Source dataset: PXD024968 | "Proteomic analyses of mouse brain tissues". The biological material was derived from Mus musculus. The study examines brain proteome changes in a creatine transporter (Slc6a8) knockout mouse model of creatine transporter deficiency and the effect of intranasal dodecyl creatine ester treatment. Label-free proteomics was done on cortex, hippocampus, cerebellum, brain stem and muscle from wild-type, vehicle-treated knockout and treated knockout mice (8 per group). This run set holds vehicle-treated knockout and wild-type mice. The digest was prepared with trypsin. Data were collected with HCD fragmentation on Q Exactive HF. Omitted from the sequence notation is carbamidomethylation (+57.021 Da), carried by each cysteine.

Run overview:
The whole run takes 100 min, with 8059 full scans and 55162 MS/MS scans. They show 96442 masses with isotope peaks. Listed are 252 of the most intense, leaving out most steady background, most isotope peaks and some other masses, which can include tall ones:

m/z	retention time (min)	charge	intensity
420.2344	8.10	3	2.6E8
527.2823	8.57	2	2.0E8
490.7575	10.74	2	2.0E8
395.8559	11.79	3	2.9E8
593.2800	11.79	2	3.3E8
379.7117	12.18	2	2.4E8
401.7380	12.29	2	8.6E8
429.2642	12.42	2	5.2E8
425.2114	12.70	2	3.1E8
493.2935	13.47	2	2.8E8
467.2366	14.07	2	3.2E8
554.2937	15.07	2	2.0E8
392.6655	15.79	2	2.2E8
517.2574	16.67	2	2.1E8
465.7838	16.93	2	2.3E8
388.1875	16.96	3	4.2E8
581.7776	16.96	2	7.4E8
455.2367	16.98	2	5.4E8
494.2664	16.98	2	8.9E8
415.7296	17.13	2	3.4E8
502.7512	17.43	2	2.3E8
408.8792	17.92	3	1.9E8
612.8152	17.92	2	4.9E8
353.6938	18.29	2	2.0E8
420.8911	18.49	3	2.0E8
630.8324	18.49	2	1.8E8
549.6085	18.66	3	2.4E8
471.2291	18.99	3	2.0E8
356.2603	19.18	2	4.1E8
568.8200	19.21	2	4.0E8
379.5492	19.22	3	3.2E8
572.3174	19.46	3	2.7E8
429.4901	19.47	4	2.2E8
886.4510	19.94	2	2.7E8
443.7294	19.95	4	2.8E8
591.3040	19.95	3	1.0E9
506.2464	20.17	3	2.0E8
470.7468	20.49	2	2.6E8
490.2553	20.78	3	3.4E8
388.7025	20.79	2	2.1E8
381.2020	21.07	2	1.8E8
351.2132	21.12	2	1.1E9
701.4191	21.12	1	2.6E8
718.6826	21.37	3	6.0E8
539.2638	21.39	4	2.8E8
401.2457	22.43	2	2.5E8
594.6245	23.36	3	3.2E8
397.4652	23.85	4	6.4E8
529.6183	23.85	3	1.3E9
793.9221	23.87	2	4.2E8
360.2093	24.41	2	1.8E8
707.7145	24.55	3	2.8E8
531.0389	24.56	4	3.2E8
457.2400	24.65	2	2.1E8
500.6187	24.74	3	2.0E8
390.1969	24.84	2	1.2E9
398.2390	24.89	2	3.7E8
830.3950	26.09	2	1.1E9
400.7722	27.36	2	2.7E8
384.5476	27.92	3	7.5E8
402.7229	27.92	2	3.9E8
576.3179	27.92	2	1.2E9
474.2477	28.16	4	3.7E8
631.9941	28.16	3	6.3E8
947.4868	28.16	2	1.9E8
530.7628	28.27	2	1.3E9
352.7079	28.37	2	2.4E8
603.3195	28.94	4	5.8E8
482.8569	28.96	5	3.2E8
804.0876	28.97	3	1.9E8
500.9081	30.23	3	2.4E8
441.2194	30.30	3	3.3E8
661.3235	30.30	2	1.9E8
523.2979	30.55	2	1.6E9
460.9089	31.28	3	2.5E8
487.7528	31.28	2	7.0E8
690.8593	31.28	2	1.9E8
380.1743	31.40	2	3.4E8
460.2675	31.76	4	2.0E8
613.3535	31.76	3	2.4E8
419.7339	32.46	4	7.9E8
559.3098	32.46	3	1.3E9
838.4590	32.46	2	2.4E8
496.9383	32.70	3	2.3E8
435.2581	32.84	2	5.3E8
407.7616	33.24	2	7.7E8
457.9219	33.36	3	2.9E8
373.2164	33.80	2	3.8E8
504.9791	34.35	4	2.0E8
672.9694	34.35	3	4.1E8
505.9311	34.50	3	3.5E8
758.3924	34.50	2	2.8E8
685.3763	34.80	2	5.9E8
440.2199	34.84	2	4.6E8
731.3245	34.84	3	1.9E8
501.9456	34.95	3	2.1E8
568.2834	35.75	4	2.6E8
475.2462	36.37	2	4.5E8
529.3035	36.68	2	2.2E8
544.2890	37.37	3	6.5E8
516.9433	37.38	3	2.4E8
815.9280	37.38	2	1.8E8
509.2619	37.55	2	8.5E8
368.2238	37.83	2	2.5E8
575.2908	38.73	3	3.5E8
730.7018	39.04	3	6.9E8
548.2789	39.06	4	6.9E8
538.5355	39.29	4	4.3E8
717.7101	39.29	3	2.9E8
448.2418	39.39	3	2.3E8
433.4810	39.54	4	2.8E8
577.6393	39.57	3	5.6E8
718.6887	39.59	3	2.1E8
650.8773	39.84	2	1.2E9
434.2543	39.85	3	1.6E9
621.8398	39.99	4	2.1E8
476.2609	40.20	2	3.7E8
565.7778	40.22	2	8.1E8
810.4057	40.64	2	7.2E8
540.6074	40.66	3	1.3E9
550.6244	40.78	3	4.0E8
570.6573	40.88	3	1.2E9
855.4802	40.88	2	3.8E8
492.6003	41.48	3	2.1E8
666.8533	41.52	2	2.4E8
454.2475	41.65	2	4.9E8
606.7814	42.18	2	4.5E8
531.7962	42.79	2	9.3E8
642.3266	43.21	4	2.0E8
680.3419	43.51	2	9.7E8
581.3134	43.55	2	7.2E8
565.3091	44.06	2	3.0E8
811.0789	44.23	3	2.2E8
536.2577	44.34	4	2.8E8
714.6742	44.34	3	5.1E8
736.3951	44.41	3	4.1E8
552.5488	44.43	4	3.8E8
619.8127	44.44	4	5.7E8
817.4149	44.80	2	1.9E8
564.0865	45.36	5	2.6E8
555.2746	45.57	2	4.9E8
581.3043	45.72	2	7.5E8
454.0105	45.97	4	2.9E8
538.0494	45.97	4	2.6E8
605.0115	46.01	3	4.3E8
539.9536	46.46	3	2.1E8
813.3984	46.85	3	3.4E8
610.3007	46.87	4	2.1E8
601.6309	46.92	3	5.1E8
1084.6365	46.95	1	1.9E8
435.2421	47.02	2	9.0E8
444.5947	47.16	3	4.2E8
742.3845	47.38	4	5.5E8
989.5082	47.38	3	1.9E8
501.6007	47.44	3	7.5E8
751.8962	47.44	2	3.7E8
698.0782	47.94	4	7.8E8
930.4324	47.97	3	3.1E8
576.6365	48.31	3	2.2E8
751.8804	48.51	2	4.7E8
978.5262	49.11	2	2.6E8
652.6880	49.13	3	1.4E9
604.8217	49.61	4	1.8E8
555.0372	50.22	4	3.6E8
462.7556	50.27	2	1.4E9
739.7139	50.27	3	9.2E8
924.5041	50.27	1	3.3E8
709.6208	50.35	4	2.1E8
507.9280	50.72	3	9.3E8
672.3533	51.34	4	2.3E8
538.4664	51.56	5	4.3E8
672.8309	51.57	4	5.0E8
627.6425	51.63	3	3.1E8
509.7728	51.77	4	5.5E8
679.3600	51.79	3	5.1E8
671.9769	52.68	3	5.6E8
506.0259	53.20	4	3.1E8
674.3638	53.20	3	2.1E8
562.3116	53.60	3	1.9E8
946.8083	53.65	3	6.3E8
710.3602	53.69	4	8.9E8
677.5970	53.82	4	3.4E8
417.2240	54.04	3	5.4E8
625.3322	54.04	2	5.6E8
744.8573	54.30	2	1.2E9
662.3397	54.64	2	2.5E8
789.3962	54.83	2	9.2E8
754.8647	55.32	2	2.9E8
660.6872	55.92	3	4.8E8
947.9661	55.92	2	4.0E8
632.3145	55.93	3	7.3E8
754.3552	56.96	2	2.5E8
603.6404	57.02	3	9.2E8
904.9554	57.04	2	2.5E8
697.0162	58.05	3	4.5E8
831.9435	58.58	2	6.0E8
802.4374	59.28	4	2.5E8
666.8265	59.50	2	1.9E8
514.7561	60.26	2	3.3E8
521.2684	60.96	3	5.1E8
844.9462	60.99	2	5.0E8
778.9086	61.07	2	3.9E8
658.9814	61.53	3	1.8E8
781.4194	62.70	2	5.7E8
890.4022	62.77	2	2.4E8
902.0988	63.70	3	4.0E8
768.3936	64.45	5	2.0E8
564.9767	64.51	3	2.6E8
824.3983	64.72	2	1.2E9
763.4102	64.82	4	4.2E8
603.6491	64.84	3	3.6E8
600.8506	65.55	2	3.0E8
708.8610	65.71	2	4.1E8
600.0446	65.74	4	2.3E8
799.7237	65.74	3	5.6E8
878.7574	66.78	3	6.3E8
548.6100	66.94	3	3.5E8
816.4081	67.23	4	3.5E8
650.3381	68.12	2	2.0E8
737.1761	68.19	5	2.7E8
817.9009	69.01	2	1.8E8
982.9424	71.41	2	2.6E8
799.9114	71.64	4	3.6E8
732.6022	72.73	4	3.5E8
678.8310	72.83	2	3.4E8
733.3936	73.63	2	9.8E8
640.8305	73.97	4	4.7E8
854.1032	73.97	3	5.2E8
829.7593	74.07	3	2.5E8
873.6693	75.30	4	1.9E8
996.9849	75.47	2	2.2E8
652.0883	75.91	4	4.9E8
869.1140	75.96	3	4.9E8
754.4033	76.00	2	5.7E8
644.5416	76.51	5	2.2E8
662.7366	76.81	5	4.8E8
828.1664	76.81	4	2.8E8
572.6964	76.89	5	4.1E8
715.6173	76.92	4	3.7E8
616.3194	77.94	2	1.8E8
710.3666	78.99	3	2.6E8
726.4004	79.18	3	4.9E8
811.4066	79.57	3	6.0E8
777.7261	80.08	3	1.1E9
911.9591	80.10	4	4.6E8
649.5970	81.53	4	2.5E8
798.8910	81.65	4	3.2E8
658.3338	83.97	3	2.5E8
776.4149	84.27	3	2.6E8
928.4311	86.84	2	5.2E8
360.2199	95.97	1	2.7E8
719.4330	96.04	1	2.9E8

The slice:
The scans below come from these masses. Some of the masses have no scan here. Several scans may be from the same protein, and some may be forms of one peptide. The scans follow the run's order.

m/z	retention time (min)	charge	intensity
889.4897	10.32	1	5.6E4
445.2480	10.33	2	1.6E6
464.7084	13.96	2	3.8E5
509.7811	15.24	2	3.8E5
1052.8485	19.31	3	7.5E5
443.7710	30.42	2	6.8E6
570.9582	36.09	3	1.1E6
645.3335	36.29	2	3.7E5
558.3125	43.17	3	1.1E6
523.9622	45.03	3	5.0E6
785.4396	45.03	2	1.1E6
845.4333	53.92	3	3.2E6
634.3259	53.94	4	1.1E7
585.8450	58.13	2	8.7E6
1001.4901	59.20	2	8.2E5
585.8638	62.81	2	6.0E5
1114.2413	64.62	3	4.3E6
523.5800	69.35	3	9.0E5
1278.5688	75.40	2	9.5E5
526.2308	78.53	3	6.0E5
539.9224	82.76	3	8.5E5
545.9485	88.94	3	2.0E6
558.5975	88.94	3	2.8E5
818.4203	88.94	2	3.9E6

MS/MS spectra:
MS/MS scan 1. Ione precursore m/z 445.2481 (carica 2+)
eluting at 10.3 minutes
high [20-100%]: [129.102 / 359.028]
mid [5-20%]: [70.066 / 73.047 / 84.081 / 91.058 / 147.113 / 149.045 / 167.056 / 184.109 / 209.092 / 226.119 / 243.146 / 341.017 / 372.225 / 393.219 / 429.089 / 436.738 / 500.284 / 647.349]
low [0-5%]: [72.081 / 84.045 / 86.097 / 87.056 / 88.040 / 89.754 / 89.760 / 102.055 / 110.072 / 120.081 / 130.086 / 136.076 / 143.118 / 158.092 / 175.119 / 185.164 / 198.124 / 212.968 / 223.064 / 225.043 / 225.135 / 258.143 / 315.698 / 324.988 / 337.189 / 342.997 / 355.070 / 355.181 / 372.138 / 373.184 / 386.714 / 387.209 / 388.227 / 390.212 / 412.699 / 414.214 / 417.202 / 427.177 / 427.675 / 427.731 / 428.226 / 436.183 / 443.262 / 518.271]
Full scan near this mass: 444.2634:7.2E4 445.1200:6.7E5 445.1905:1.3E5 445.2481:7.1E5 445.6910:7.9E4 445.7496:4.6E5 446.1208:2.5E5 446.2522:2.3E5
Best candidate: NKFGAPQK
Estimated confidence: secure
Not ruled out: none close
Source protein: Trifunctional enzyme subunit alpha, mitochondrial (Hadha, Q8BMS1)
Matched peaks: 70.066 imm(P) | 84.045 imm(Q-NH3) | 84.081 imm(K-NH3) | 87.056 a1+ | 120.081 imm(F) | 129.102 y1-H2O+ | 130.086 y1-NH3+ | 147.113 y1+ | 225.135 b2-H2O+ | 226.119 b2-NH3+ | 243.146 b2+ | 258.143 y2-NH3+ | 372.225 y3+ | 373.184 b3-NH3+ | 388.227 y7++ | 390.212 b3+ | 436.738 p-NH3++ | 443.262 y4+ | 500.284 y5+ | 518.271 b5+ | 647.349 y6+

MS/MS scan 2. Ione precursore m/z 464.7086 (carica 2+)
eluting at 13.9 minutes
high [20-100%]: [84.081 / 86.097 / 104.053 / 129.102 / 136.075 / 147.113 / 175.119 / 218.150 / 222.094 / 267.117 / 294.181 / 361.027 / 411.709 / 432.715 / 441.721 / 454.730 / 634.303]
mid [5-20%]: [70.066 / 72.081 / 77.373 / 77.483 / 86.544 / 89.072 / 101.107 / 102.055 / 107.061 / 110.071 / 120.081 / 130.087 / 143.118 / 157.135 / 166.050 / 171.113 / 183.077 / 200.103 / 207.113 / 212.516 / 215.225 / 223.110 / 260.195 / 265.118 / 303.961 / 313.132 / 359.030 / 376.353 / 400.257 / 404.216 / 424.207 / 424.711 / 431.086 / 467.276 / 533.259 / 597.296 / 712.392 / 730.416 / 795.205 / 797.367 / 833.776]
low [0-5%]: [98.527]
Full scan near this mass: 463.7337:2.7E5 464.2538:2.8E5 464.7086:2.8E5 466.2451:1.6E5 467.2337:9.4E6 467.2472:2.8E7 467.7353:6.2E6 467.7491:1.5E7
Best candidate: MYTEGEAK
Estimated confidence: secure
Not ruled out: none close
Source protein: Acylphosphatase-2 (Acyp2, P56375)
Matched peaks: 84.081 imm(K-NH3) | 101.107 imm(K) | 102.055 imm(E) | 104.053 imm(M) | 129.102 y1-H2O+ | 130.087 y1-NH3+ | 136.075 imm(Y) | 147.113 y1+ | 218.150 y2+ | 267.117 a2+ | 404.216 y4+ | 533.259 y5+ | 634.303 y6+ | 797.367 y7+

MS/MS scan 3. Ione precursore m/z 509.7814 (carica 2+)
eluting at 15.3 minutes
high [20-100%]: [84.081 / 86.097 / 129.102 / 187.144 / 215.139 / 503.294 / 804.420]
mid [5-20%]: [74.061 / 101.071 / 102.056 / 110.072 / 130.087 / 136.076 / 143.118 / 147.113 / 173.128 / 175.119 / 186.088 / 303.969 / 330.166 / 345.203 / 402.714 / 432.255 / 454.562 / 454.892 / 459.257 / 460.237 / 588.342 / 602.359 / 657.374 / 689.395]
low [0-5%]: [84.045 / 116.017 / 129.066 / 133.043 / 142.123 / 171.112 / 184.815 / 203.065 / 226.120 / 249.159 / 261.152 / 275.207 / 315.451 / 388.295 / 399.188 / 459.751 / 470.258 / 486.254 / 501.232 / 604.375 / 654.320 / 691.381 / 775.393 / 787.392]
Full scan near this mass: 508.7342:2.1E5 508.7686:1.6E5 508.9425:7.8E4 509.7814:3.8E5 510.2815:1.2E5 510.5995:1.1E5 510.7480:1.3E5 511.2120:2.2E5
Best candidate: TLDSVAKER
Estimated confidence: secure
Not ruled out: none close
Source protein: Prelamin-A/C (Lmna, P48678)
Matched peaks: 74.061 a1+ | 84.045 imm(E-H2O) | 84.081 imm(K-NH3) | 86.097 imm(L/I) | 102.056 imm(E) | 143.118 internal-VA-CO | 171.112 internal-VA | 175.119 y1+ | 187.144 a2+ | 203.065 internal-DS | 215.139 b2+ | 330.166 b3+ | 345.203 y6++ | 399.188 b4-H2O+ | 402.714 y7++ | 432.255 y3+ | 459.257 y8++ | 503.294 y4+ | 602.359 y5+ | 689.395 y6+ | 787.392 y7-NH3+ | 804.420 y7+

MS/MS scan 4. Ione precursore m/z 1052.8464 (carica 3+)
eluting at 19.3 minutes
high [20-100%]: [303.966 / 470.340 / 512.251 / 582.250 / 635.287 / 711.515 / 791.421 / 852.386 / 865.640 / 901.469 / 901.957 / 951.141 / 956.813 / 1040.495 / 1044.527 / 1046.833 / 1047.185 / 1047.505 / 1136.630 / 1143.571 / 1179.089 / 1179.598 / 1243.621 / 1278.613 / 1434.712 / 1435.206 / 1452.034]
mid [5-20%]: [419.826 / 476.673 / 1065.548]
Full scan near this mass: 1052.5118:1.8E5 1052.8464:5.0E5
Best candidate: no peptide assigned

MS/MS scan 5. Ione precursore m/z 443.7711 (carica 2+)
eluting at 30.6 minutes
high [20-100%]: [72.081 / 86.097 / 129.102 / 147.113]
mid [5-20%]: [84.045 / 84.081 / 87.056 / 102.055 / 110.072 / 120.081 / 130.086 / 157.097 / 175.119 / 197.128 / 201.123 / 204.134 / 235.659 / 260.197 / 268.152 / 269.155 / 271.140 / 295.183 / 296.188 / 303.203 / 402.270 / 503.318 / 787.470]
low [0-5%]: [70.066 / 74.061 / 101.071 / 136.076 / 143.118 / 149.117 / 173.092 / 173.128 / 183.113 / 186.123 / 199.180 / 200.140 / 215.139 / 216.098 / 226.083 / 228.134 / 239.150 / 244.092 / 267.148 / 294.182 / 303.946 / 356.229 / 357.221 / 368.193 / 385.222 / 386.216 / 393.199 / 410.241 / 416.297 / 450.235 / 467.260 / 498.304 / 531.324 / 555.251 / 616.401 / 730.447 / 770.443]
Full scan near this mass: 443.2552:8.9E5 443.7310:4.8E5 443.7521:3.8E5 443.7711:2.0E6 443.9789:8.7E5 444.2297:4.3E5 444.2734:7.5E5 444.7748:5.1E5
Best candidate: VGNLTVVGK
Estimated confidence: secure
Not ruled out: none close
Source protein: Aspartate aminotransferase, cytoplasmic (Got1, P05201)
Matched peaks: 72.081 imm(V) | 74.061 imm(T) | 84.081 imm(K-NH3) | 86.097 imm(L/I) | 87.056 imm(N) | 129.102 a2+ | 130.086 y1-NH3+ | 147.113 y1+ | 157.097 b2+ | 173.128 internal-TV-CO | 183.113 internal-TV-H2O | 186.123 y2-H2O+ | 197.128 internal-LT-H2O | 200.140 internal-NL-CO | 201.123 internal-TV | 204.134 y2+ | 215.139 internal-LT | 228.134 internal-NL | 271.140 b3+ | 303.203 y3+ | 402.270 y4+ | 467.260 b5-H2O+ | 503.318 y5+ | 616.401 y6+ | 730.447 y7+ | 770.443 y8-NH3+ | 787.470 y8+

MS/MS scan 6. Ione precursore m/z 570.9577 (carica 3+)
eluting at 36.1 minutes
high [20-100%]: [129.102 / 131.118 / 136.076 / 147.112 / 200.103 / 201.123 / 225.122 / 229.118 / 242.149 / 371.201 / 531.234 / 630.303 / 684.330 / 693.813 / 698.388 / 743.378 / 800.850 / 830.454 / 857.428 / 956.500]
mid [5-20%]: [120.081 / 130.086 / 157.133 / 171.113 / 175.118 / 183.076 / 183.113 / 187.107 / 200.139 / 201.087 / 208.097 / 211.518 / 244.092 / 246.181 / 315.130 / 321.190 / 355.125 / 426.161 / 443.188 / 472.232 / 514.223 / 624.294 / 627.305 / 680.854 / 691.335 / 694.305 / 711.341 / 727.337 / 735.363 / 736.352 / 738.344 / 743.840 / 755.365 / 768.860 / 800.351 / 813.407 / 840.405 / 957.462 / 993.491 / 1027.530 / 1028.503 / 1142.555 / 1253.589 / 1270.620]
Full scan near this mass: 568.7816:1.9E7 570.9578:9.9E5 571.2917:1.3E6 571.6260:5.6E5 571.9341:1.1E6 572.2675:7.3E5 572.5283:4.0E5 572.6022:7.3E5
Best candidate: LQAQQDAVNIVCHSK
Estimated confidence: secure
Not ruled out: none close
Source protein: 26S proteasome non-ATPase regulatory subunit 4 (Psmd4, O35226)
Matched peaks: 129.102 y1-H2O+ | 130.086 y1-NH3+ | 147.112 y1+ | 171.113 internal-AV | 200.103 internal-QA | 225.122 b2-NH3+ | 242.149 b2+ | 244.092 internal-QD | 315.130 internal-QDA | 371.201 y3+ | 443.188 internal-AQQD | 531.234 y4+ | 627.305 y11-NH3++ | 630.303 y5+ | 684.330 b6+ | 691.335 y12-NH3++ | 735.363 y13++ | 738.344 b7-NH3+ | 743.378 y6+ | 755.365 b7+ | 840.405 y7-NH3+ | 857.428 y7+ | 956.500 y8+ | 1027.530 y9+ | 1142.555 y10+ | 1253.589 y11-NH3+ | 1270.620 y11+

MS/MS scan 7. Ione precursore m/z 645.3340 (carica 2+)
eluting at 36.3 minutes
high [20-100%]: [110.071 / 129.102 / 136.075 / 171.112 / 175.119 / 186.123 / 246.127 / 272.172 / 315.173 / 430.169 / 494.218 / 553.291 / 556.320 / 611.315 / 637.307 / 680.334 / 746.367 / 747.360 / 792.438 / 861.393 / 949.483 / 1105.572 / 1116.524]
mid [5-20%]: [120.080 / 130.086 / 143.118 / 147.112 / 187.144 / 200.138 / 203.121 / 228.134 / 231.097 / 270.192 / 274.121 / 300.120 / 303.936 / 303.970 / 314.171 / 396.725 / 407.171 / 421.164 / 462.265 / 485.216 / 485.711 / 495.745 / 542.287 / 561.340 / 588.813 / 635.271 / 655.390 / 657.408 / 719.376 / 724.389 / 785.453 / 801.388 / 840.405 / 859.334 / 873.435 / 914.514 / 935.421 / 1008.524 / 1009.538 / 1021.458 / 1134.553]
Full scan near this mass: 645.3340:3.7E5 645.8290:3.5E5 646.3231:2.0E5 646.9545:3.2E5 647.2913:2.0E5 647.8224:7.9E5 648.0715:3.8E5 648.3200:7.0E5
Best candidate: (ac)-AAPSEHVGLGGPR
Estimated confidence: secure
Not ruled out: none close
Source protein: Neuralized E3 ubiquitin protein ligase 2 (Neurl2, A2A5J5)
Matched peaks: 110.071 imm(H) | 175.119 y1+ | 228.134 internal-GLG | 272.172 y2+ | 396.725 y8++ | 553.291 y11++ | 556.320 y6+ | 588.813 y12++ | 635.271 b6+ | 655.390 y7+ | 792.438 y8+ | 1008.524 y10+ | 1105.572 y11+

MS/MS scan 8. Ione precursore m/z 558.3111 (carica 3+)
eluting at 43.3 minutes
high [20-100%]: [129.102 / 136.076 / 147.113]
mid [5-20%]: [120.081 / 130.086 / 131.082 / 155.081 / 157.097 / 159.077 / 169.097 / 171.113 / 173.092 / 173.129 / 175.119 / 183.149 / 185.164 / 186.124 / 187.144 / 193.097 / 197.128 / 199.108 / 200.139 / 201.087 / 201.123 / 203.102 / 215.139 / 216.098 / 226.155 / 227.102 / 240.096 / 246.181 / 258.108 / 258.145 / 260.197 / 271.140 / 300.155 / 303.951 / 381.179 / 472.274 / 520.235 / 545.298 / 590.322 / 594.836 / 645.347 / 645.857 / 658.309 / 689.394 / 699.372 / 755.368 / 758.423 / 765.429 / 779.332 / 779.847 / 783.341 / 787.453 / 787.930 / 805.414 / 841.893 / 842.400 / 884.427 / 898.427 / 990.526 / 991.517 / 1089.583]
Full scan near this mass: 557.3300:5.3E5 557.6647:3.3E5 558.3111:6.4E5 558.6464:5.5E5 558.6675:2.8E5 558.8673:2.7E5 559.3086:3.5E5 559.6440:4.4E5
Against scan 5, the neutral mass is about 786.38 Da heavier. Shared peaks include scan 5's b2+ and b3+. Moved by the same mass: that scan's y2+ to 990.526 (y9+ here), y3+ to 1089.583 (y10+ here).
Best candidate: VGNLTVVGKESDSVLR
Estimated confidence: secure
Not ruled out: none close
Source protein: Aspartate aminotransferase, cytoplasmic (Got1, P05201)
Matched peaks: 129.102 a2+ | 157.097 b2+ | 175.119 y1+ | 271.140 b3+ | 545.298 y10++ | 594.836 y11++ | 645.347 y12++ | 805.414 y7+ | 990.526 y9+ | 1089.583 y10+

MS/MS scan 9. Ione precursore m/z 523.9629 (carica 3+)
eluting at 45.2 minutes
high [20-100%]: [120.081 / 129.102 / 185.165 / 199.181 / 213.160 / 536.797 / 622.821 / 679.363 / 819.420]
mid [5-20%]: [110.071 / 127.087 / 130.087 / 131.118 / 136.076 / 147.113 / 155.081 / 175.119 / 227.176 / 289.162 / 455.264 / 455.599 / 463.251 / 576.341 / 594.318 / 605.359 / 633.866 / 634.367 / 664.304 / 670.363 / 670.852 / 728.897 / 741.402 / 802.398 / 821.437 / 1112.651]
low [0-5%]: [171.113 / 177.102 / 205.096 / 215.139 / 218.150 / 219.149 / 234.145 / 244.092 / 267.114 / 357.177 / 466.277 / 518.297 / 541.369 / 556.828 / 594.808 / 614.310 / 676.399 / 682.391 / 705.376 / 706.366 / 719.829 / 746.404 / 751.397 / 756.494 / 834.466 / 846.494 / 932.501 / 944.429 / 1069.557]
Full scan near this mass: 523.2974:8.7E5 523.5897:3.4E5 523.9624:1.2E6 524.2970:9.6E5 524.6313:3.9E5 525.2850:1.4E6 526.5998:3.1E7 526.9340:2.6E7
Best candidate: LVLGDNSLAIRENR
Estimated confidence: secure
Not ruled out: none close
Source protein: Aspartate aminotransferase, cytoplasmic (Got1, P05201)
Matched peaks: 171.113 internal-LG | 175.119 y1+ | 185.165 a2+ | 213.160 b2+ | 244.092 internal-EN | 289.162 y2+ | 536.797 y9++ | 614.310 y11-NH3++ | 622.821 y11++ | 670.363 y5-NH3+ | 670.852 y12-NH3++ | 679.363 y12++ | 728.897 y13++ | 741.402 y6-NH3+
Likely interfering peptide: LINELSTQK, charge 2, m/z 523.30; its peaks: 147.113 y1+ | 227.176 b2+ | 463.251 y4+ | 705.376 y6+ | 819.420 y7+ | 932.501 y8+

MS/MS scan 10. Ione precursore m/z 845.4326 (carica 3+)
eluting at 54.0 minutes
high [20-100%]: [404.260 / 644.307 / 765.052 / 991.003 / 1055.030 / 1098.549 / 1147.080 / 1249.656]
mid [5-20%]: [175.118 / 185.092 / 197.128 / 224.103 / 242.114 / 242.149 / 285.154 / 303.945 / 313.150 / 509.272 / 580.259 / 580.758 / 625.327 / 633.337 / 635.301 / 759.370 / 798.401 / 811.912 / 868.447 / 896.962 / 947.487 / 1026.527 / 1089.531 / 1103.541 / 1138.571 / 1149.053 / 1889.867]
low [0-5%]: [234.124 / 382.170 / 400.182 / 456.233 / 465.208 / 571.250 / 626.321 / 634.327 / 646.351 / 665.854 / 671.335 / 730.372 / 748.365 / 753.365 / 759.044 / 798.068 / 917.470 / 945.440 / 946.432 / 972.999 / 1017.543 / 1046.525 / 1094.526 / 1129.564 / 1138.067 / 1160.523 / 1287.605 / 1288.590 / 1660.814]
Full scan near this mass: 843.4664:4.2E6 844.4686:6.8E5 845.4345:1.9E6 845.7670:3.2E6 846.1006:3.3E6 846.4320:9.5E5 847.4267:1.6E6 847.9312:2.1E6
Best candidate: AAVPSGASTGIYEALELRDNDKTR
Estimated confidence: secure
Not ruled out: none close
Source protein: Alpha-enolase (Eno1, P17182)
Matched peaks: 175.118 y1+ | 185.092 internal-PS | 197.128 internal-VP | 224.103 internal-PSG-H2O | 242.114 internal-PSG | 242.149 b3+ | 313.150 internal-PSGA | 400.182 internal-PSGAS | 404.260 y3+ | 509.272 y8++ | 633.337 y5+ | 665.854 y11++ | 730.372 y12++ | 748.365 y6+ | 765.052 y21+++ | 811.912 y13++ | 868.447 y14++ | 896.962 y15++ | 947.487 y16++ | 991.003 y17++ | 1017.543 y8+ | 1026.527 y18++ | 1046.525 y19-NH3++ | 1055.030 y19++ | 1089.531 y20-H2O++ | 1098.549 y20++ | 1129.564 y9-NH3+ | 1138.067 y21-H2O++ | 1138.571 y21-NH3++ | 1147.080 y21++

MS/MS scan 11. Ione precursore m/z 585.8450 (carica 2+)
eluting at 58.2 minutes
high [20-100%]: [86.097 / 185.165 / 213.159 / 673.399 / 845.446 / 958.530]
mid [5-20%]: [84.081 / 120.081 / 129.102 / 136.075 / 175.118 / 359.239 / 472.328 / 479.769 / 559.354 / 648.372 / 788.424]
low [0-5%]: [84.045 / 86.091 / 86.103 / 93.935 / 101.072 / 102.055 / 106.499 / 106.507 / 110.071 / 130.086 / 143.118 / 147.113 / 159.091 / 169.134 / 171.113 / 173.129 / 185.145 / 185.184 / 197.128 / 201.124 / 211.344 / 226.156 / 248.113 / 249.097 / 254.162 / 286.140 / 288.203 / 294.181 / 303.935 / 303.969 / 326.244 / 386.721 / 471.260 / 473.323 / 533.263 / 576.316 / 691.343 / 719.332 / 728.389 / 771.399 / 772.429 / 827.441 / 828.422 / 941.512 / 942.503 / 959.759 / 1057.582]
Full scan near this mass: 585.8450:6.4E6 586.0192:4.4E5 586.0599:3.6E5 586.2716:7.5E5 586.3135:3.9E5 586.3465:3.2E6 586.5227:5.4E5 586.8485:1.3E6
Compared with scan 9, this peptide measures about 399.19 Da lighter. Recurring here: scan 9's b2+ and y1+. Moved by the same mass, divided by the ion's charge: scan 9's y12++ to 479.769 (y9++ here).
Best candidate: LVLGDNSLAIR
Estimated confidence: secure
Not ruled out: none close
Source protein: Aspartate aminotransferase, cytoplasmic (Got1, P05201)
Matched peaks: 86.097 imm(L/I) | 143.118 internal-LG-CO | 171.113 internal-LG | 173.129 internal-SL-CO | 175.118 y1+ | 185.165 a2+ | 201.124 internal-SL | 213.159 b2+ | 286.140 internal-LGD | 288.203 y2+ | 326.244 b3+ | 359.239 y3+ | 471.260 y9-NH3++ | 472.328 y4+ | 479.769 y9++ | 559.354 y5+ | 673.399 y6+ | 771.399 y7-NH3+ | 788.424 y7+ | 827.441 y8-H2O+ | 828.422 y8-NH3+ | 845.446 y8+ | 941.512 y9-NH3+ | 958.530 y9+

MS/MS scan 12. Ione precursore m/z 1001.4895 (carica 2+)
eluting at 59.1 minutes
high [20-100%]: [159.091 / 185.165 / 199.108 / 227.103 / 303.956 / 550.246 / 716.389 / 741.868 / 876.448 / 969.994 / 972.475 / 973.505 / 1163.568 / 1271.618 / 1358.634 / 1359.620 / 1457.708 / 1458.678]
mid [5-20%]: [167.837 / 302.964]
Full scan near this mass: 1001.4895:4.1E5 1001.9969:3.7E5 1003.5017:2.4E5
Best candidate: unidentified

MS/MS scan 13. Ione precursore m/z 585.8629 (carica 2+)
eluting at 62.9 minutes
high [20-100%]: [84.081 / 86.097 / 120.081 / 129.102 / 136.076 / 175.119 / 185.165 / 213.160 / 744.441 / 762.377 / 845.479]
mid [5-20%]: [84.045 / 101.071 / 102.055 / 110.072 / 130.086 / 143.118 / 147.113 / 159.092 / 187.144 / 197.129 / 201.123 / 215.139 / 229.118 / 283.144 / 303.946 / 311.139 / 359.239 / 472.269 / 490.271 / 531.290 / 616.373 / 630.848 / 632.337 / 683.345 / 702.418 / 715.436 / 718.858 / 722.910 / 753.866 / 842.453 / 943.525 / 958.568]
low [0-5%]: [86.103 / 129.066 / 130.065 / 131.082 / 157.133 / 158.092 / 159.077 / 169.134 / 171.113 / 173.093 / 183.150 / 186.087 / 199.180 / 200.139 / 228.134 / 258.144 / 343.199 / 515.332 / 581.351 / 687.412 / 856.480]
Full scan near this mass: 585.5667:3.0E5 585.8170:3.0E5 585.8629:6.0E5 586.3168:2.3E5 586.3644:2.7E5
Best candidate: VLITGATGLLGR
Estimated confidence: secure
Not ruled out: none close
Source protein: Methionine adenosyltransferase 2 subunit beta (Mat2b, Q99LB6)
Matched peaks: 86.097 imm(L/I) | 158.092 y1-NH3+ | 175.119 y1+ | 185.165 a2+ | 213.160 b2+ | 343.199 internal-ITGA | 515.332 y5+ | 616.373 y6+ | 687.412 y7+ | 744.441 y8+ | 845.479 y9+ | 958.568 y10+

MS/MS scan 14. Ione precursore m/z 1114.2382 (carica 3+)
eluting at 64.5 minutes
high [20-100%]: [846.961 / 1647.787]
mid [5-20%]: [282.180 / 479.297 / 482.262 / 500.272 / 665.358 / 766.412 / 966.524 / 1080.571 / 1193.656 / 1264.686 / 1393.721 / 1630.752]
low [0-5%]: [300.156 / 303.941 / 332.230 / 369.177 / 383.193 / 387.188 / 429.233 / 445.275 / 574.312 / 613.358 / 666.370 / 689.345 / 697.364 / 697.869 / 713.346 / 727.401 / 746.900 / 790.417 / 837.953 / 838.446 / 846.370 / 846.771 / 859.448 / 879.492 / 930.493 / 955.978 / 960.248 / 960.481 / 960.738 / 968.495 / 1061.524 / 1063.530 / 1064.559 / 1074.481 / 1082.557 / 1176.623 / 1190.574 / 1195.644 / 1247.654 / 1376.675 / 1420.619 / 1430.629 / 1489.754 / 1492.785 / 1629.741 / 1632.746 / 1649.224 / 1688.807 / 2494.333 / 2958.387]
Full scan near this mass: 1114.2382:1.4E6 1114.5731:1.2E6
Best candidate: no confident match

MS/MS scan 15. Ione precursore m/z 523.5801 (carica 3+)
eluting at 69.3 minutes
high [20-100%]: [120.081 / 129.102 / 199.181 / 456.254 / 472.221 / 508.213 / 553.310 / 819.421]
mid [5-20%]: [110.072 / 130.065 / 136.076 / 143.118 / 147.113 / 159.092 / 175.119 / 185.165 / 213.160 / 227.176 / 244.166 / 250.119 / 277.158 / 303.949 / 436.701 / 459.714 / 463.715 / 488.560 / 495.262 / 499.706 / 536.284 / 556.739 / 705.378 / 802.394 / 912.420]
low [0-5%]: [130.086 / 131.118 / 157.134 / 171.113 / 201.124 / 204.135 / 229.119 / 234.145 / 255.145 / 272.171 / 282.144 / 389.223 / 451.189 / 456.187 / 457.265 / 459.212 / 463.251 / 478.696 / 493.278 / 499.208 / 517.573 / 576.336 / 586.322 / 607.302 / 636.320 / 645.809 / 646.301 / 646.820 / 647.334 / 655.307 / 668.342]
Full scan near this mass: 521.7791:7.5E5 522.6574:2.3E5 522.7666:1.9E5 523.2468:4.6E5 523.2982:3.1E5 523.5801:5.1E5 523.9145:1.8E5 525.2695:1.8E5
Best candidate: no confident match

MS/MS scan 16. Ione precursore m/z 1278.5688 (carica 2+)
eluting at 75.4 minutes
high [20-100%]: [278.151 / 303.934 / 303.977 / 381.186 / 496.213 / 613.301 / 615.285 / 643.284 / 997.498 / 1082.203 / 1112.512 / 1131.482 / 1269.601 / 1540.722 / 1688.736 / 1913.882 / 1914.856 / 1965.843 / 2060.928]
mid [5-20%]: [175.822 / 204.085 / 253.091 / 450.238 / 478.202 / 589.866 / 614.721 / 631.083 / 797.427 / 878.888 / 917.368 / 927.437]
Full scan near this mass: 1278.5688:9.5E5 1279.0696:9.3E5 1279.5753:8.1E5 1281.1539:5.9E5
Best candidate: GSVHDFPEFDANQDAEALYTAMK
Estimated confidence: secure
Not ruled out: none close
Source protein: Annexin A6 (Anxa6, P14824)
Matched peaks: 253.091 internal-HD | 278.151 y2+ | 381.186 b4+ | 450.238 y4+ | 478.202 b5-H2O+ | 496.213 b5+ | 613.301 y5+ | 615.285 a6+ | 643.284 b6+ | 797.427 y7+ | 997.498 y9+ | 1112.512 y10+ | 1131.482 b10+ | 1540.722 y14+ | 1913.882 y17+ | 2060.928 y18+

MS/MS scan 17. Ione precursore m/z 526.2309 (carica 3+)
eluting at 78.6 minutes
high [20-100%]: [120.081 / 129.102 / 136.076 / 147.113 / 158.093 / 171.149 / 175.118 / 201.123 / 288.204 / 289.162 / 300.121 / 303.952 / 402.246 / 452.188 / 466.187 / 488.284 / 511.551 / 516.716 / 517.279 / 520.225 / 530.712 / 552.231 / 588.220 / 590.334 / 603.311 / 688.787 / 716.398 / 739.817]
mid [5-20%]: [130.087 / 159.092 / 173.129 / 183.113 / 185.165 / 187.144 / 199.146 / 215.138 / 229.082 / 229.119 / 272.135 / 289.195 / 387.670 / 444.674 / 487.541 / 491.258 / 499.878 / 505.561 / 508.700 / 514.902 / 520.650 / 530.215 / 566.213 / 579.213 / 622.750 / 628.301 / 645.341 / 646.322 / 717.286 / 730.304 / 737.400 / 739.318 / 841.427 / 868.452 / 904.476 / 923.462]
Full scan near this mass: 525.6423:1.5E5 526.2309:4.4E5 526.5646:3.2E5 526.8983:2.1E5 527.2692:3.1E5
Best candidate: VTMWVFEEDIGGR plus a calcium ion in place of two protons (+37.947 Da), site not determined
Estimated confidence: probable
Not ruled out: none close
Source protein: Glycerol-3-phosphate dehydrogenase [NAD(+)], cytoplasmic (Gpd1, P13707)
Matched peaks: 120.081 imm(F) | 158.093 y1-NH3+ | 159.092 imm(W) | 173.129 a2+ | 175.118 y1+ | 183.113 b2-H2O+ | 201.123 b2+ | 272.135 y3-NH3+ | 289.162 y3+ | 402.246 y4+ | 517.279 y5+ | 520.225 p-H2O+++ | 530.215 y9++ | 628.301 y6-H2O+ | 646.322 y6+ | 688.787 y11++ | 730.304 y12-H2O++ | 739.318 y12++

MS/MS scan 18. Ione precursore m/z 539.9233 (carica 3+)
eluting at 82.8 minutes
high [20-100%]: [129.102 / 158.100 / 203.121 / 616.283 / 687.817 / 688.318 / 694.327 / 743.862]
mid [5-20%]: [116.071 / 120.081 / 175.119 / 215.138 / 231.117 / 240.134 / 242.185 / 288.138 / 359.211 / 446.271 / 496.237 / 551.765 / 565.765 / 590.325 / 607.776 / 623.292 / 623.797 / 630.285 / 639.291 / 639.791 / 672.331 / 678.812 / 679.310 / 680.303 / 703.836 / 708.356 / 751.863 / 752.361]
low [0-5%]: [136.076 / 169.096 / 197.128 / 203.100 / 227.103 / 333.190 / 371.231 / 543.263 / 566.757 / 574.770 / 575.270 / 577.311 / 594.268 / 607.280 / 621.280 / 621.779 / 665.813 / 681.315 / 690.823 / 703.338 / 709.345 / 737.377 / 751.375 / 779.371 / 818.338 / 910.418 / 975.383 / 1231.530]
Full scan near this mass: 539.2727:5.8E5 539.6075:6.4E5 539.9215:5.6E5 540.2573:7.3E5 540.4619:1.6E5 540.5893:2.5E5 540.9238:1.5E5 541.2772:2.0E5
Best candidate: MVGVPAAFDMMLTGR plus a sodium ion in place of a proton (+21.982 Da), site not determined
Estimated confidence: probable
Not ruled out: none close
Source protein: Trifunctional enzyme subunit alpha, mitochondrial (Hadha, Q8BMS1)
Matched peaks: 120.081 imm(F) | 169.096 internal-PA | 175.119 y1+ | 197.128 internal-VP | 203.121 a2+ | 215.138 internal-LT | 231.117 b2+ | 240.134 internal-PAA | 288.138 b3+ | 333.190 y3+ | 446.271 y4+ | 577.311 y5+ | 607.280 y11-H2O++ | 607.776 y11-NH3++ | 616.283 y11++ | 665.813 y12++ | 694.327 y13++ | 708.356 y6+ | 743.862 y14++ | 910.418 b9+

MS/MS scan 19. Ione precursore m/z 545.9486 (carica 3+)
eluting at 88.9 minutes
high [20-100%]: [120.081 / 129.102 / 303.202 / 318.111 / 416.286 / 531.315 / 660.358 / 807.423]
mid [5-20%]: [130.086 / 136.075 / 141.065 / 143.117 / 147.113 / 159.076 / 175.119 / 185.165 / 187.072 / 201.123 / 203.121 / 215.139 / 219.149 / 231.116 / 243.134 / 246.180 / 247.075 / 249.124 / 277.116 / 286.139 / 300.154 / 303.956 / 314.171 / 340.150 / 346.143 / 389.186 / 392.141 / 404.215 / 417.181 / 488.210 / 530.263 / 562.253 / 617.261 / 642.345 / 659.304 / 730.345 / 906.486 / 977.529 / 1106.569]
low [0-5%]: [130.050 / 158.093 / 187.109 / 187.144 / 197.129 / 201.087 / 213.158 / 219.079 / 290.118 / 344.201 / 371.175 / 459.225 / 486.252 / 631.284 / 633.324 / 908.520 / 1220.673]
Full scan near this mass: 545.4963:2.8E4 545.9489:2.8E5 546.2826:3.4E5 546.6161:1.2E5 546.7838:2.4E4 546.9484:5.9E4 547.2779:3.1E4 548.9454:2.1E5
Best candidate: ADMVIEAVFEDLGVK
Estimated confidence: secure
Not ruled out: none close
Source protein: Trifunctional enzyme subunit alpha, mitochondrial (Hadha, Q8BMS1)
Matched peaks: 120.081 imm(F) | 129.102 y1-H2O+ | 130.086 y1-NH3+ | 147.113 y1+ | 159.076 a2+ | 185.165 internal-VI-CO | 187.072 b2+ | 201.087 internal-EA | 203.121 internal-MV-CO | 213.158 internal-VI | 215.139 internal-IE-CO | 219.079 internal-DM-CO | 231.116 internal-MV | 243.134 internal-IE | 246.180 y2+ | 247.075 internal-DM | 249.124 internal-FE-CO | 277.116 internal-FE | 286.139 internal-DLG | 290.118 a3+ | 300.154 internal-EAV | 303.202 y3+ | 314.171 internal-IEA | 318.111 b3+ | 344.201 internal-MVI | 346.143 internal-DMV | 389.186 a4+ | 392.141 internal-FED | 404.215 y7++ | 416.286 y4+ | 417.181 b4+ | 459.225 internal-DMVI | 530.263 b5+ | 531.315 y5+ | 642.345 y6-H2O+ | 659.304 b6+ | 660.358 y6+ | 730.345 b7+ | 807.423 y7+ | 906.486 y8+ | 977.529 y9+ | 1106.569 y10+

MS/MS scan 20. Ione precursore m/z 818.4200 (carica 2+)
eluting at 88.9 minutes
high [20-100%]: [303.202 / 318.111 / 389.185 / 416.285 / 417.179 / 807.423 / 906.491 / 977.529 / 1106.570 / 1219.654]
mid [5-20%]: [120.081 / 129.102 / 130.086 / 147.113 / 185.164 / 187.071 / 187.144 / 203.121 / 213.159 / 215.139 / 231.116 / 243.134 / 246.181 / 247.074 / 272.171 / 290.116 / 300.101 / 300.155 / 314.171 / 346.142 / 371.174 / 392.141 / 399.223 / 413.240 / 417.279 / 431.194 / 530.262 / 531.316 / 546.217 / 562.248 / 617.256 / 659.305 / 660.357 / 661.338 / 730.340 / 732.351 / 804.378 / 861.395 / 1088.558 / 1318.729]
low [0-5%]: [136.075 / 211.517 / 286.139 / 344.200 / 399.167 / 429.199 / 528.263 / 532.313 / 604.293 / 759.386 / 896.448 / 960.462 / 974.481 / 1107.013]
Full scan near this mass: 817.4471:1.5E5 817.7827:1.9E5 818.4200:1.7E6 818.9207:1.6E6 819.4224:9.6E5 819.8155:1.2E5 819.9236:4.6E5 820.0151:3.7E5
The same neutral mass as scan 19, in a different charge state and at about the same time. Recurring here: scan 19's y3+, y4+, y5+, y6+, y7+, y8+, y9+ and y10+.
Best candidate: ADMVIEAVFEDLGVK
Estimated confidence: secure
Not ruled out: none close
Source protein: Trifunctional enzyme subunit alpha, mitochondrial (Hadha, Q8BMS1)
Matched peaks: 120.081 imm(F) | 129.102 y1-H2O+ | 130.086 y1-NH3+ | 147.113 y1+ | 185.164 internal-VI-CO | 187.071 b2+ | 203.121 internal-MV-CO | 213.159 internal-VI | 215.139 internal-IE-CO | 231.116 internal-MV | 243.134 internal-IE | 246.181 y2+ | 247.074 internal-DM | 286.139 internal-DLG | 290.116 a3+ | 300.101 b3-H2O+ | 300.155 internal-EAV | 303.202 y3+ | 314.171 internal-IEA | 318.111 b3+ | 344.200 internal-MVI | 346.142 internal-DMV | 389.185 a4+ | 392.141 internal-FED | 399.167 b4-H2O+ | 413.240 internal-VIEA | 416.285 y4+ | 417.179 b4+ | 530.262 b5+ | 531.316 y5+ | 659.305 b6+ | 660.357 y6+ | 730.340 b7+ | 807.423 y7+ | 906.491 y8+ | 977.529 y9+ | 1088.558 y10-H2O+ | 1106.570 y10+ | 1219.654 y11+ | 1318.729 y12+

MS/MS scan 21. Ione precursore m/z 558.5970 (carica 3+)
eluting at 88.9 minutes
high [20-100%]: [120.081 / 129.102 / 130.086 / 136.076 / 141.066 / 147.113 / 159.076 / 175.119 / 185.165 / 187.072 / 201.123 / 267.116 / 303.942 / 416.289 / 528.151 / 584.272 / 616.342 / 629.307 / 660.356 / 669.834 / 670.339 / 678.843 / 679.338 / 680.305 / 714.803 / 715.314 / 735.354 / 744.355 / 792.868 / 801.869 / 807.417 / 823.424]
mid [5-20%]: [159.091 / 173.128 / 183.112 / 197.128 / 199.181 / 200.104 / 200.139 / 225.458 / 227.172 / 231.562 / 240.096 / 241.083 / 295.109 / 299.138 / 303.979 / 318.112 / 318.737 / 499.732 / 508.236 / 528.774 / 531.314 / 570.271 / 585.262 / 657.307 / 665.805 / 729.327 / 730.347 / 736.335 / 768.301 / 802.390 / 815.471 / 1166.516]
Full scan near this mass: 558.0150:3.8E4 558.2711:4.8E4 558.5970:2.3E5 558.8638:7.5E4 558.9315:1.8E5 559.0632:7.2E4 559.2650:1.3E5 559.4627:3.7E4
Compared with scan 20, the neutral mass is about 37.94 Da heavier. The peaks in common include scan 20's b2+, b3+, y1+, y4+, y5+, y6+ and y7+. Moved by the same mass: that scan's b7+ to 768.301.
Best candidate: ADMVIEAVFEDLGVK plus a calcium ion in place of two protons (+37.947 Da), site not determined
Estimated confidence: probable
Not ruled out: none close
Source protein: Trifunctional enzyme subunit alpha, mitochondrial (Hadha, Q8BMS1)
Matched peaks: 120.081 imm(F) | 129.102 y1-H2O+ | 130.086 y1-NH3+ | 147.113 y1+ | 159.076 a2+ | 187.072 b2+ | 318.112 b3+ | 416.289 y4+ | 531.314 y5+ | 629.307 y11++ | 660.356 y6+ | 669.834 y12-H2O++ | 670.339 y12-NH3++ | 678.843 y12++ | 735.354 y13-H2O++ | 744.355 y13++ | 768.301 b7+ | 792.868 y14-H2O++ | 801.869 y14++ | 807.417 y7+

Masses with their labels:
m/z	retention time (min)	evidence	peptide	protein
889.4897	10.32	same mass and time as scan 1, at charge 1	NKFGAPQK	Hadha
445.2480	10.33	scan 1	NKFGAPQK	Hadha
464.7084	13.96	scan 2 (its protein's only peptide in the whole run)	MYTEGEAK	Acyp2 (rests on one peptide)
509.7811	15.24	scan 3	TLDSVAKER	Lmna
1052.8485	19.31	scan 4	unassigned	-
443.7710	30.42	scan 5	VGNLTVVGK	Got1
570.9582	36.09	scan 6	LQAQQDAVNIVCHSK	Psmd4
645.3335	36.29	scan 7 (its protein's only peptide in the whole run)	(ac)-AAPSEHVGLGGPR	Neurl2 (rests on one peptide)
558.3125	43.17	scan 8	VGNLTVVGKESDSVLR	Got1
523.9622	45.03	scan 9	LVLGDNSLAIRENR	Got1
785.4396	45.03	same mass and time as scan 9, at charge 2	LVLGDNSLAIRENR	Got1
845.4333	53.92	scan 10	AAVPSGASTGIYEALELRDNDKTR	Eno1
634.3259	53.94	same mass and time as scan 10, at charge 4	AAVPSGASTGIYEALELRDNDKTR	Eno1
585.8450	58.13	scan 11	LVLGDNSLAIR	Got1
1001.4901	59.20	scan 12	unassigned	-
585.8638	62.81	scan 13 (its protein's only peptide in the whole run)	VLITGATGLLGR	Mat2b (rests on one peptide)
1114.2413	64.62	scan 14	unassigned	-
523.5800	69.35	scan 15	unassigned	-
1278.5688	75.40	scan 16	GSVHDFPEFDANQDAEALYTAMK	Anxa6
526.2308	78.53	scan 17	VTMWVFEEDIGGR plus a calcium ion in place of two protons (+37.947 Da), site not determined	Gpd1
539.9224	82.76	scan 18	MVGVPAAFDMMLTGR + a sodium ion in place of a proton (+21.982 Da) (site open)	Hadha
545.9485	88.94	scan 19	ADMVIEAVFEDLGVK	Hadha
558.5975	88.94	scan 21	ADMVIEAVFEDLGVK + a calcium ion in place of two protons (+37.947 Da) (site open)	Hadha
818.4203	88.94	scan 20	ADMVIEAVFEDLGVK	Hadha

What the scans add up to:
- Scans 1, 18, 19, 20 and 21: 3 peptides of Trifunctional enzyme subunit alpha, mitochondrial (Hadha, Q8BMS1). These scans cover residues 191-205, 352-359 and 441-455 of its 763 residues.
- Scans 5, 8, 9 and 11: 4 peptides of Aspartate aminotransferase, cytoplasmic (Got1, P05201). These scans cover residues 87-100 and 268-283 of its 413 residues.